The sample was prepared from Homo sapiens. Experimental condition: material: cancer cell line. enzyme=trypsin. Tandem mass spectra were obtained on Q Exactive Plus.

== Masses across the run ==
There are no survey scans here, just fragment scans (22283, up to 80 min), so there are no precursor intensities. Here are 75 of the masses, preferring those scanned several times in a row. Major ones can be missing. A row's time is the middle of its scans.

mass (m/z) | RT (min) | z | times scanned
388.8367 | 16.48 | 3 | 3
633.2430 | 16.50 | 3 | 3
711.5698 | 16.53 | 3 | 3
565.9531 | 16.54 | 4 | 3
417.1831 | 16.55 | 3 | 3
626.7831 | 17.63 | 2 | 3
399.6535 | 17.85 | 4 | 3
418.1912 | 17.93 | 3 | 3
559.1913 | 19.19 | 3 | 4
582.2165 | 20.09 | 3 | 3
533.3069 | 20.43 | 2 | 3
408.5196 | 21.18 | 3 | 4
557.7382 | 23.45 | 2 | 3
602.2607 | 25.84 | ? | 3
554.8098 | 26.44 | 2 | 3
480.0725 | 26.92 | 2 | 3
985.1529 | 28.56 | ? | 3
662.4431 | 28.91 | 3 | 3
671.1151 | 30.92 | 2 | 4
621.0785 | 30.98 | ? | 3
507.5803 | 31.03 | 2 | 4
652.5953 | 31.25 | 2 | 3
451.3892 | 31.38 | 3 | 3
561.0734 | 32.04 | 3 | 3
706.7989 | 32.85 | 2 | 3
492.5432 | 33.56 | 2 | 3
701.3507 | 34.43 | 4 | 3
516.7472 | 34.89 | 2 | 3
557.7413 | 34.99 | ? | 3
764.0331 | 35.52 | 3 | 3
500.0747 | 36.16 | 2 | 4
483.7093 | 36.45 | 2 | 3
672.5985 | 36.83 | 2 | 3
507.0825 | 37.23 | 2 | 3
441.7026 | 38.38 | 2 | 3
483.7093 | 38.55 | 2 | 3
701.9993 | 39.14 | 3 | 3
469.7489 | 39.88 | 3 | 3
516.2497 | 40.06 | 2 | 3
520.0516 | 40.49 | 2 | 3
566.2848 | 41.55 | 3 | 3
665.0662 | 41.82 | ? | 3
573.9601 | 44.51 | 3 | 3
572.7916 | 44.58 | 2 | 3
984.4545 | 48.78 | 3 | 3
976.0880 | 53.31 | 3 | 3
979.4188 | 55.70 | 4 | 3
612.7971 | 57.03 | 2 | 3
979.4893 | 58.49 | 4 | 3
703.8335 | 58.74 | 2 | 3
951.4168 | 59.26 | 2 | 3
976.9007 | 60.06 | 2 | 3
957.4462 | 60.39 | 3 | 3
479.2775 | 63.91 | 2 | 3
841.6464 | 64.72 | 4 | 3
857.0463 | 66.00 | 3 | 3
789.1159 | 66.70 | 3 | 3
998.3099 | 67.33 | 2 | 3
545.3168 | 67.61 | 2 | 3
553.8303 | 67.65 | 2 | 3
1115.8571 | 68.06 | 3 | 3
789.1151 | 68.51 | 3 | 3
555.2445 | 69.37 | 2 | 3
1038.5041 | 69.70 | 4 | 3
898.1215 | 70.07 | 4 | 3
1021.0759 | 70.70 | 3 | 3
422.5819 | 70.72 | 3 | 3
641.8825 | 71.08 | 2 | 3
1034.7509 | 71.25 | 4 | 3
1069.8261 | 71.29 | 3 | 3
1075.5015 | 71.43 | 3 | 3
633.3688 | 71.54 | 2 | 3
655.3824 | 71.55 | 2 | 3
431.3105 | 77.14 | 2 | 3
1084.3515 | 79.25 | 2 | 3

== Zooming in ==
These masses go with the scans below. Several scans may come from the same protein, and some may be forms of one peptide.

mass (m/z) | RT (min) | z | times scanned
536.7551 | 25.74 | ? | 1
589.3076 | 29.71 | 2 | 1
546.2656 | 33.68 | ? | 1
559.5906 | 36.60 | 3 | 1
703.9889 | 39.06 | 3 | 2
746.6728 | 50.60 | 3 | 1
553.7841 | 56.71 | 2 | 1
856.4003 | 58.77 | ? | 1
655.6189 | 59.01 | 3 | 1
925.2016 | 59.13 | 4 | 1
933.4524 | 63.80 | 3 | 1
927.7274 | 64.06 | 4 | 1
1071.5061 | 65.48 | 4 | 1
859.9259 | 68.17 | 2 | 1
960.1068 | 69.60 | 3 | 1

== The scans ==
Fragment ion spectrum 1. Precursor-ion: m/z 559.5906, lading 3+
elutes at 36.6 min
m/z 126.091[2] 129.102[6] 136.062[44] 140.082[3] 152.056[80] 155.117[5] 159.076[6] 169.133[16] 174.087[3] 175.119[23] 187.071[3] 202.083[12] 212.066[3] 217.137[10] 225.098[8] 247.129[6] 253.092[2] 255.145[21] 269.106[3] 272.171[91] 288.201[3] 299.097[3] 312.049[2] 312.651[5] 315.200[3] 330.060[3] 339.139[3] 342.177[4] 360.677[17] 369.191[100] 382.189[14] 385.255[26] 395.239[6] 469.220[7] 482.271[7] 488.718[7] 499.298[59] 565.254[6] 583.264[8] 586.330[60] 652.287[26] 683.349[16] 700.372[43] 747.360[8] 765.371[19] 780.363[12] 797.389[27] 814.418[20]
Assignment: LMHSNS(+79.97)LNNSNIPR, 98%
Peak labels:
internal-SN-CO: 174.087
y1: 175.119
internal-SN: 202.083
a2: 217.137
internal-HS: 225.098
y2-NH3: 255.145
internal-MH: 269.106
y2: 272.171
internal-HSN: 339.139
y6-NH3^2+: 342.177
b3: 382.189
y3: 385.255
b4: 469.220
y4-NH3: 482.271
y4: 499.298
b5-H2O: 565.254
b5: 583.264
y5: 586.330
b6-H3PO4: 652.287
y6-NH3: 683.349
y6: 700.372
b7-H3PO4: 765.371
y7-NH3: 797.389
y7: 814.418

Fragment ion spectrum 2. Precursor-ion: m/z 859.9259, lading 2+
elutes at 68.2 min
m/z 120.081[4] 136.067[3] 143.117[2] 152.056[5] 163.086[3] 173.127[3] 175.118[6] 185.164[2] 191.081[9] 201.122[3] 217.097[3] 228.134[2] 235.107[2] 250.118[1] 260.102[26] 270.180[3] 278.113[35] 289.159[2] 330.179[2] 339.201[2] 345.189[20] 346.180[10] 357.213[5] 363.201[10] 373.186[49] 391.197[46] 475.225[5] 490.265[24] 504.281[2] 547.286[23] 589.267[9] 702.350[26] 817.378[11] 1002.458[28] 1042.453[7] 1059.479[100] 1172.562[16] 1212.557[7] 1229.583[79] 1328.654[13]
Assignment: (+43.01)-FSLVGIGGQDLNEGNR, 90%
Peak labels:
immonium F: 120.081
a1: 163.086
internal-SL-CO: 173.127
y1: 175.118
b1: 191.081
internal-SL: 201.122
internal-LN: 228.134
a2: 250.118
b2-H2O: 260.102
internal-LVG: 270.180
b2: 278.113
y2: 289.159
y3: 346.180
internal-SLVG: 357.213
a3: 363.201
b3-H2O: 373.186
b3: 391.197
y4: 475.225
b4: 490.265
b5: 547.286
y5: 589.267
y6: 702.350
y7: 817.378
y9: 1002.458
y10-NH3: 1042.453
y10: 1059.479
y11: 1172.562
y12-NH3: 1212.557
y12: 1229.583
y13: 1328.654

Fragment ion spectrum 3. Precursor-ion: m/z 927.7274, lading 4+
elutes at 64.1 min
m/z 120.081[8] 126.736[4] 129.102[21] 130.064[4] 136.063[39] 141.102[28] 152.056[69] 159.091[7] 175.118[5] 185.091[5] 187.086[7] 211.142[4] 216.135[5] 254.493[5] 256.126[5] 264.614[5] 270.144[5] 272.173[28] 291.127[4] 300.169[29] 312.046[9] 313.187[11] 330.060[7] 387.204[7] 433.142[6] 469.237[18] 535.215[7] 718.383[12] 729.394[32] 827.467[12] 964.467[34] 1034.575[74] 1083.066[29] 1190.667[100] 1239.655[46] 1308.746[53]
Assignment: LWSLGQDDMAIPSKPPAAS(+79.97)PEKPSALLGNSLALPR, 60%; alternatively none of these, 40%
Peak labels:
immonium W: 159.091
y1: 175.118
internal-PS: 185.091
internal-IP: 211.142
internal-SK: 216.135
internal-PSA: 256.126
y2: 272.173
b2: 300.169
internal-PSK: 313.187
b3: 387.204
y8: 827.467
y21-H3PO4^2+: 1034.575
y24-H3PO4^2+: 1190.667
y24^2+: 1239.655
y13: 1308.746

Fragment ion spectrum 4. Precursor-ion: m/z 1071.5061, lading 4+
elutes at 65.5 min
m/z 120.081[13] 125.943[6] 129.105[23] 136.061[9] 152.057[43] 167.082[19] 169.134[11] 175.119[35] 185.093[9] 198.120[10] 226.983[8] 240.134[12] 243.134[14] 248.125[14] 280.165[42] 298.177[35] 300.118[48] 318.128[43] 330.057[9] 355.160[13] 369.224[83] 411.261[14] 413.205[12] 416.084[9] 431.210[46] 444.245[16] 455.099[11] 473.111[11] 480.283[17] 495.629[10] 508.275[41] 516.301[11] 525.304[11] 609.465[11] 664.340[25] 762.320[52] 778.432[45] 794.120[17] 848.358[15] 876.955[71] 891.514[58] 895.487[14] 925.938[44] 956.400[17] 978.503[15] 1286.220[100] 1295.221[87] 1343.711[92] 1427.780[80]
Assignment: TSELLSGM(+15.99)GVSALEKEEPDSENIPQELLSNLGHPES(+79.97)PPR, 60%; alternatively none of these, 40%
Peak labels:
y1: 175.119
b3-H2O: 300.118
b3: 318.128
internal-PQE: 355.160
y3: 369.224
b4-H2O: 413.205
b4: 431.210
y6-H3PO4: 664.340
y6: 762.320
y16-H3PO4^2+: 876.955
y16^2+: 925.938
y8: 956.400

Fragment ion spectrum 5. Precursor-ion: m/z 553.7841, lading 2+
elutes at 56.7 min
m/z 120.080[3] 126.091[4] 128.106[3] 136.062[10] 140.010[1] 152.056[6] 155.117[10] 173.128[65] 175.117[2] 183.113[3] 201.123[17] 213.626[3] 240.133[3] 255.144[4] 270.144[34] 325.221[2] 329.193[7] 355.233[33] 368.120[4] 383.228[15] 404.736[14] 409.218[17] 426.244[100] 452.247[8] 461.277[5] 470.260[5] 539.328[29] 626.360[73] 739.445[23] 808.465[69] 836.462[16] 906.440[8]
Assignment: SLS(+79.97)LSLPGPR, 99%
Peak labels:
a2: 173.128
y1: 175.117
b2-H2O: 183.113
b2: 201.123
y2-NH3: 255.144
b3-H3PO4: 270.144
y3: 329.193
b3: 368.120
b4-H3PO4: 383.228
y8-H3PO4^2+: 404.736
y4-NH3: 409.218
y4: 426.244
y9-H3PO4^2+: 461.277
b5-H3PO4: 470.260
y5: 539.328
y6: 626.360
y7: 739.445
y8-H3PO4: 808.465
y8: 906.440

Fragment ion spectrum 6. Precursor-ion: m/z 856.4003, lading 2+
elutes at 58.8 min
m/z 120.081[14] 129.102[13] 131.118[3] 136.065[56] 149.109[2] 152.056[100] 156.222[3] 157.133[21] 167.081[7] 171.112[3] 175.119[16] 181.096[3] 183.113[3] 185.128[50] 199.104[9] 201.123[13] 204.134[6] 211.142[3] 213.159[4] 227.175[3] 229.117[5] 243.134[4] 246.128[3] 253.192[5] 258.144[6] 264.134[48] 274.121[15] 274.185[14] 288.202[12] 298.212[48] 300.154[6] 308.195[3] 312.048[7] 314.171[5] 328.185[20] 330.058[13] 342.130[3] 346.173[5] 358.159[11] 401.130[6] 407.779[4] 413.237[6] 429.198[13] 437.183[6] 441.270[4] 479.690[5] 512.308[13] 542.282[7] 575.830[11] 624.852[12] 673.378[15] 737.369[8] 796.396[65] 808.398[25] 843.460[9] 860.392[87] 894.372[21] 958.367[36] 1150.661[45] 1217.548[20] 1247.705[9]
Assignment: AILVDLEPGTM(+15.99)DS(+79.97)VR, 85%; alternatively AILVDLEPGT(+79.97)M(+15.99)DSVR, 15%
These differ only in where the modification sits.
Peak labels (first sequence):
a2: 157.133
y1: 175.119
b2: 185.128
y2: 274.185
b3: 298.212
internal-LVD: 328.185
internal-DLE: 358.159
internal-ILVD: 441.270
y8^2+: 479.690
b5: 512.308
y8-H3PO4: 860.392
y8-CH4SO: 894.372
y8: 958.367
y11-H3PO4: 1217.548

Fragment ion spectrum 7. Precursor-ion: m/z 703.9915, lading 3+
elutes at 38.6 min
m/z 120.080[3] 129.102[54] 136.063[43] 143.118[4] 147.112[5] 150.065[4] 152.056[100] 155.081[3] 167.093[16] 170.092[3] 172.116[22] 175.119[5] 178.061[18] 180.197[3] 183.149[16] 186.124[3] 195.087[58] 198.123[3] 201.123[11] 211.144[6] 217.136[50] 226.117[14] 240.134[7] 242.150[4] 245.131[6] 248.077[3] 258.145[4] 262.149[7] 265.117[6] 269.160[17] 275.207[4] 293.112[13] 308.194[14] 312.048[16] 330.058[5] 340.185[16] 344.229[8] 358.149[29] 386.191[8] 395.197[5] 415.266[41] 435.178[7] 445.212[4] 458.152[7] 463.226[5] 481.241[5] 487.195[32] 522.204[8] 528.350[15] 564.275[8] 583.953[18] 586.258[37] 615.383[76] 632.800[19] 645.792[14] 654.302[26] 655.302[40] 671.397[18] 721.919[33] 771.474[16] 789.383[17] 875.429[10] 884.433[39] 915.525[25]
Assignment: MIPLEKPGSGGSS(+79.97)PGATSGSGR, 65%; alternatively MIPLEKPGSGGS(+79.97)SPGATSGSGR, 15%; alternatively MIPLEKPGS(+79.97)GGSSPGATSGSGR, 5%
These differ only in where the modification sits.
Peak labels (first sequence):
y1: 175.119
a2: 217.136
b2: 245.131
y9-H2O^2+: 386.191
y9^2+: 395.197
y5-H2O: 445.212
y5: 463.226
y11^2+: 522.204
y6: 564.275
y9: 789.383
y20-H3PO4^2+: 884.433

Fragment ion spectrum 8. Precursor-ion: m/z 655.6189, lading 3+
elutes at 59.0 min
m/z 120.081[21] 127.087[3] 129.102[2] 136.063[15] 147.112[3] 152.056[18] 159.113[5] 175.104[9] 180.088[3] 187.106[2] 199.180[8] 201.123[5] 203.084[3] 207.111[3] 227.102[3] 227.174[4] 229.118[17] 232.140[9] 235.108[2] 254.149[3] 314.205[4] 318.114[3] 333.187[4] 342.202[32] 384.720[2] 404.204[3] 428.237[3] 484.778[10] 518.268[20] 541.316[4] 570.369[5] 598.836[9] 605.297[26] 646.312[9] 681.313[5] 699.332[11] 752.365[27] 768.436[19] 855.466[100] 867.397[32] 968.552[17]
Assignment: SVSENS(+79.97)LVAMDFSGQTGR, 60%; alternatively SVS(+79.97)ENSLVAMDFSGQTGR, 25%; alternatively S(+79.97)VSENSLVAMDFSGQTGR, 5%
These differ only in where the modification sits.
Peak labels (first sequence):
immonium F: 120.081
a2: 159.113
b2: 187.106
y2: 232.140
internal-AMD: 318.114
y3: 333.187
y5: 518.268
y6: 605.297
b7-H3PO4: 699.332
y7: 752.365
y8: 867.397

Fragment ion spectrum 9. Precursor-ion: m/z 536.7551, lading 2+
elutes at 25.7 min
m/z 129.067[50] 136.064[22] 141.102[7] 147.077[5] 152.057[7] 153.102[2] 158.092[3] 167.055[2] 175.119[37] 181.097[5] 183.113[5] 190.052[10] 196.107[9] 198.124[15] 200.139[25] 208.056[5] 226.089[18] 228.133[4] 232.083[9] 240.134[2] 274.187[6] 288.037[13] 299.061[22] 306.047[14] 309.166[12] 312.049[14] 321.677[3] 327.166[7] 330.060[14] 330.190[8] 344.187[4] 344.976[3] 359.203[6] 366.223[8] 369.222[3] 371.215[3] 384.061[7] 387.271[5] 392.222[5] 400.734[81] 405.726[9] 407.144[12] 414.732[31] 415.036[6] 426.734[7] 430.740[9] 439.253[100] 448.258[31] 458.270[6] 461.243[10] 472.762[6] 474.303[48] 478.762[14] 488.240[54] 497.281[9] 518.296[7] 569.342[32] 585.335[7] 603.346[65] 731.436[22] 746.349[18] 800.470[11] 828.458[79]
Assignment: SSS(+79.97)KESLVR, 90%; alternatively S(+79.97)SSKESLVR, 5%
These differ only in where the modification sits.
Peak labels (first sequence):
a2: 147.077
y1-NH3: 158.092
y1: 175.119
y2: 274.187
y6^2+: 366.223
y3: 387.271
y7-H3PO4^2+: 400.734
y4: 474.303
y5-H2O: 585.335
y5: 603.346
y6: 731.436

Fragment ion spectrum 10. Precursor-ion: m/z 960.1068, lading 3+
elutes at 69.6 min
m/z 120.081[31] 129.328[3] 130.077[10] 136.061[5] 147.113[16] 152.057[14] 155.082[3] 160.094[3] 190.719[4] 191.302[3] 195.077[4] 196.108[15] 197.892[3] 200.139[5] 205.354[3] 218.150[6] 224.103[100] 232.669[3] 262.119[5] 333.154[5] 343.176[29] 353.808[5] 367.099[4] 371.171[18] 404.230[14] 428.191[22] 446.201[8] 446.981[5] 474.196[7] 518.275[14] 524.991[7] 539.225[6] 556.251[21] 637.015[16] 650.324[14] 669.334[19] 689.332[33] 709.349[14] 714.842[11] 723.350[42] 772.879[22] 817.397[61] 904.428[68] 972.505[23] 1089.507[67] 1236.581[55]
Assignment: S(+79.97)GPFGQIFRPDNFVFGQSGAGNNWAK, 99%
Peak labels:
immonium F: 120.081
y1: 147.113
internal-GP: 155.082
y2-H2O: 200.139
y2: 218.150
b3-H3PO4: 224.103
internal-NF: 262.119
internal-FGQ: 333.154
b4-H3PO4: 371.171
y3: 404.230
b5-H3PO4: 428.191
internal-PDNF: 474.196
y4: 518.275
b6-H3PO4: 556.251
b7-H3PO4: 669.334
y6: 689.332
b13-H3PO4^2+: 723.350
b14-H3PO4^2+: 772.879
y8: 817.397
y9: 904.428
b9-H3PO4: 972.505
y11: 1089.507
y12: 1236.581

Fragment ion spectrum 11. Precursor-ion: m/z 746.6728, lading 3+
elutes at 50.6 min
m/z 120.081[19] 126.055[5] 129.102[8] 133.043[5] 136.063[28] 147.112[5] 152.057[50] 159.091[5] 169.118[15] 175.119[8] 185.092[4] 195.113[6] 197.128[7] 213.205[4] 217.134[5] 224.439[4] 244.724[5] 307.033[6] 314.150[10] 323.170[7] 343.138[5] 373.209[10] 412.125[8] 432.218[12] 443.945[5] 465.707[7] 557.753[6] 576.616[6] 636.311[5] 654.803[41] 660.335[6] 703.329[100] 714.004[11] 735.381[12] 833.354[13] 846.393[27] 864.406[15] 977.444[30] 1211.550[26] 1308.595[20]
Assignment: VPFS(+79.97)PGPAPPPHMGELDQER, 99%
Peak labels:
immonium F: 120.081
y1: 175.119
internal-PP: 195.113
b2: 197.128
internal-PGPA: 323.170
internal-PFS(+79.97): 412.125
y3: 432.218
y9^2+: 557.753
y11^2+: 654.803
y5: 660.335
y12^2+: 703.329
p-H3PO4^3+: 714.004
b8-H3PO4: 735.381
b8: 833.354
y7: 846.393
y16^2+: 864.406
y8: 977.444
y10: 1211.550
y11: 1308.595

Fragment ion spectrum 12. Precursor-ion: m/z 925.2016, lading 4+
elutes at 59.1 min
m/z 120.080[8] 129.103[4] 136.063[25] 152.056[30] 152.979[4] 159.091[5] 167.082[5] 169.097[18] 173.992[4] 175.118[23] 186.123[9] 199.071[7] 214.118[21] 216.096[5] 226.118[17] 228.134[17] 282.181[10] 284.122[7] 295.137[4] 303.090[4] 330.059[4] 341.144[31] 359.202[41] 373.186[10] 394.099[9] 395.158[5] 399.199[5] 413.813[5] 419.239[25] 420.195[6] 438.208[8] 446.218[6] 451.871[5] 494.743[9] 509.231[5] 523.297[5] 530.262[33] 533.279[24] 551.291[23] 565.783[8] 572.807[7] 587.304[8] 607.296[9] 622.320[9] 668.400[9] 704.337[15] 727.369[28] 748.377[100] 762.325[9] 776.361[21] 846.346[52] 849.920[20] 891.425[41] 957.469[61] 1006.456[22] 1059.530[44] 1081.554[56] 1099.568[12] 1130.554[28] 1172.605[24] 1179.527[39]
Assignment: AQHTLPQDPAIVQSSLGSASASPFQPHVPYS(+79.97)PFR, 90%
Peak labels:
immonium F: 120.080
internal-PA: 169.097
y1: 175.118
internal-QS: 216.096
internal-PQ: 226.118
internal-VQ: 228.134
internal-PAI: 282.181
internal-DPA: 284.122
internal-PQD: 341.144
internal-PFQ: 373.186
y3: 419.239
b4-H2O: 420.195
b4: 438.208
b8^2+: 446.218
b9^2+: 494.743
internal-PQDPA: 509.231
a5: 523.297
b10^2+: 530.262
b5-H2O: 533.279
b5: 551.291
internal-PFQPH: 607.296
internal-PQDPAI: 622.320
y12-H3PO4^2+: 727.369
y6-H3PO4: 748.377
y12^2+: 776.361
y6: 846.346
y15-H3PO4^2+: 849.920
b8: 891.425
y18-H3PO4^2+: 957.469
y18^2+: 1006.456
b10: 1059.530
y9-H3PO4: 1081.554
b11: 1172.605
y9: 1179.527

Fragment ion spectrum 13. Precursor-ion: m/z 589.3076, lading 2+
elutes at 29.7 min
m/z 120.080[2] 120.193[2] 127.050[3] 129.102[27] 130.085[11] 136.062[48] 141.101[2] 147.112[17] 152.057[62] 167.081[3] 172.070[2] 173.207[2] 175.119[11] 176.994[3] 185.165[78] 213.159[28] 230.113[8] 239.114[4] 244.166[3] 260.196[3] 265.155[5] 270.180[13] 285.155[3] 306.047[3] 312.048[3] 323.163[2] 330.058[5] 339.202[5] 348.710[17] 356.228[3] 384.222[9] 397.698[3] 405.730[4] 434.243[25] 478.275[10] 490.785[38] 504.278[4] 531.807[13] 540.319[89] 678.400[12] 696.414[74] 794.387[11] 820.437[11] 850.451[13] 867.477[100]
Assignment: VLGNPGRGS(+79.97)IK, 99%
Peak labels:
y1-H2O: 129.102
y1-NH3: 130.085
y1: 147.112
internal-GN: 172.070
a2: 185.165
b2: 213.159
y2: 260.196
b3: 270.180
internal-LGN: 285.155
y7-H3PO4^2+: 348.710
a4: 356.228
b4: 384.222
y7^2+: 397.698
y8-H3PO4^2+: 405.730
y9-H3PO4^2+: 434.243
y10-H3PO4^2+: 490.785
p-H3PO4^2+: 540.319
y7-H3PO4: 696.414
y7: 794.387
b9-H3PO4: 820.437
y9-H3PO4: 867.477

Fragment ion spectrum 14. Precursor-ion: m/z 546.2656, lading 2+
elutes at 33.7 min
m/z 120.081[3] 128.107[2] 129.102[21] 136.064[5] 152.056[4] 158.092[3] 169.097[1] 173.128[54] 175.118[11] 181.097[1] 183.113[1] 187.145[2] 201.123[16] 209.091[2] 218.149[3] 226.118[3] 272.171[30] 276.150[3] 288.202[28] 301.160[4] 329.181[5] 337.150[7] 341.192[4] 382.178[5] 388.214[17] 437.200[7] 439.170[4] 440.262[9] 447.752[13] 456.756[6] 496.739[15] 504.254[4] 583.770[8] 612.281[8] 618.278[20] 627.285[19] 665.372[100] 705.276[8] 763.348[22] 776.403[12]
Assignment: SIQPQVS(+79.97)PR, 99%
Peak labels:
y1-NH3: 158.092
a2: 173.128
y1: 175.118
b2-H2O: 183.113
b2: 201.123
internal-QP: 226.118
y2: 272.171
b3: 329.181
y3-H3PO4: 341.192
y6^2+: 382.178
y7-H2O^2+: 437.200
y3: 439.170
y4-H3PO4: 440.262
y6-H3PO4: 665.372
y6: 763.348

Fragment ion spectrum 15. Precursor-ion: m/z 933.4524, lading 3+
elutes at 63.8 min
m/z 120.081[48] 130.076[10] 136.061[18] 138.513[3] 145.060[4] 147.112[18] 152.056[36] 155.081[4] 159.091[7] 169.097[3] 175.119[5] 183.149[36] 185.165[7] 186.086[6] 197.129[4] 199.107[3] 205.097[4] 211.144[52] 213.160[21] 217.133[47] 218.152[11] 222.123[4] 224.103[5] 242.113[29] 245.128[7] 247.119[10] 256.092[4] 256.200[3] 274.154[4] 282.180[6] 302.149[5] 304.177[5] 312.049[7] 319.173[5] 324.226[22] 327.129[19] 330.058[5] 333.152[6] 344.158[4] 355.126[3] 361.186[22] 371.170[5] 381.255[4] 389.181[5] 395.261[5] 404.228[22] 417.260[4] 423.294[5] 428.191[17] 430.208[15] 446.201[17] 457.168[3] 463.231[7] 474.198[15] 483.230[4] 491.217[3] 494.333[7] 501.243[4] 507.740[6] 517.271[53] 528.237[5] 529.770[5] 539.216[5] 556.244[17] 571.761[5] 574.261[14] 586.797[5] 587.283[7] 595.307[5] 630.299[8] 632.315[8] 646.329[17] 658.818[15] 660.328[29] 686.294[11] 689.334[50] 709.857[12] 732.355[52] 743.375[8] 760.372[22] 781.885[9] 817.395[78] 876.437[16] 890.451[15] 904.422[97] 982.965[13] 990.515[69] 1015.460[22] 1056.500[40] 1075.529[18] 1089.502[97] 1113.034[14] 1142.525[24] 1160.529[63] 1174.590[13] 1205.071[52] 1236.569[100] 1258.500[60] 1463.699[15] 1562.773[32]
Against scan 10, the neutral mass is about 79.96 Da lighter. Recurring here: that scan's y1, y2, y3, y6, y8, y9, y11 and y12.
Assignment: SGPFGQIFRPDNFVFGQSGAGNNWAK, 99%
Peak labels:
immonium F: 120.081
b2: 145.060
y1: 147.112
internal-GP: 155.081
immonium W: 159.091
internal-GQ: 186.086
internal-FG: 205.097
internal-PF-CO: 217.133
y2: 218.152
b3-H2O: 224.103
b3: 242.113
internal-PF: 245.128
internal-GPF: 302.149
internal-FR: 304.177
internal-PDN: 327.129
internal-FGQ: 333.152
a4: 361.186
b4-H2O: 371.170
b4: 389.181
y3: 404.228
internal-IFR: 417.260
b5-H2O: 428.191
internal-PFGQ: 430.208
b5: 446.201
internal-PDNF: 474.198
internal-RPDN: 483.230
y4-NH3: 501.243
y10-H2O^2+: 507.740
b6-H2O: 556.244
b6: 574.261
y5: 632.315
b12^2+: 658.818
y6: 689.334
b13^2+: 732.355
y7: 760.372
b14^2+: 781.885
y8: 817.395
y9: 904.422
y18^2+: 982.965
b9: 990.515
y10-NH3: 1015.460
y19^2+: 1056.500
y11: 1089.502
y20^2+: 1113.034
y12: 1236.569
b13: 1463.699
b14: 1562.773

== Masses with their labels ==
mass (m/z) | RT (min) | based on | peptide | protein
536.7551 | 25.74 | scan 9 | SSS(+79.97)KESLVR (site uncertain) | GOLGA4
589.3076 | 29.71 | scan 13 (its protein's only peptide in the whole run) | VLGNPGRGS(+79.97)IK | USP37 (rests on one peptide)
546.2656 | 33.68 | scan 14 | SIQPQVS(+79.97)PR | GRB10
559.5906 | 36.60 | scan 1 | LMHSNS(+79.97)LNNSNIPR | PDE4A
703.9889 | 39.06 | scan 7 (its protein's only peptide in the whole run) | MIPLEKPGSGGSS(+79.97)PGATSGSGR (site uncertain) | STK17A (rests on one peptide)
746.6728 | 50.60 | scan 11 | VPFS(+79.97)PGPAPPPHMGELDQER | GIGYF2
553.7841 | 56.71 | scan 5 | SLS(+79.97)LSLPGPR | PDE4A
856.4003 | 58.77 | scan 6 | AILVDLEPGTM(+15.99)DS(+79.97)VR (site uncertain) | TUBB (or a close relative)
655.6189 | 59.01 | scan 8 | SVSENS(+79.97)LVAMDFSGQTGR (site uncertain) | GRB10
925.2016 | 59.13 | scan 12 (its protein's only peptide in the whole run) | AQHTLPQDPAIVQSSLGSASASPFQPHVPYS(+79.97)PFR | LSM14B (rests on one peptide)
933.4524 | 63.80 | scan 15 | SGPFGQIFRPDNFVFGQSGAGNNWAK | TUBB (or a close relative)
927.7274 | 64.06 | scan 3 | LWSLGQDDMAIPSKPPAAS(+79.97)PEKPSALLGNSLALPR (uncertain) | DENND1A, if the peptide is right
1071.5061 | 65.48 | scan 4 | TSELLSGM(+15.99)GVSALEKEEPDSENIPQELLSNLGHPES(+79.97)PPR (uncertain) | SKP2, if the peptide is right
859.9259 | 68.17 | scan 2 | (+43.01)-FSLVGIGGQDLNEGNR | LCP1
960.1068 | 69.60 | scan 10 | S(+79.97)GPFGQIFRPDNFVFGQSGAGNNWAK | TUBB (or a close relative)

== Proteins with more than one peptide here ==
- Scans 1 and 5: 2 peptides of 3',5'-cyclic-AMP phosphodiesterase 4A (PDE4A, P27815). These scans cover residues 11-20 and 341-354 of its 886 residues.
- Scans 6, 10 and 15: 2 peptides of Tubulin beta chain (TUBB, P07437). These scans cover residues 63-103 of its 444 residues. Each could also come from a close relative.
- Scans 8 and 14: 2 peptides of Growth factor receptor-bound protein 10 (GRB10, Q13322). These scans cover residues 98-106 and 426-443 of its 594 residues.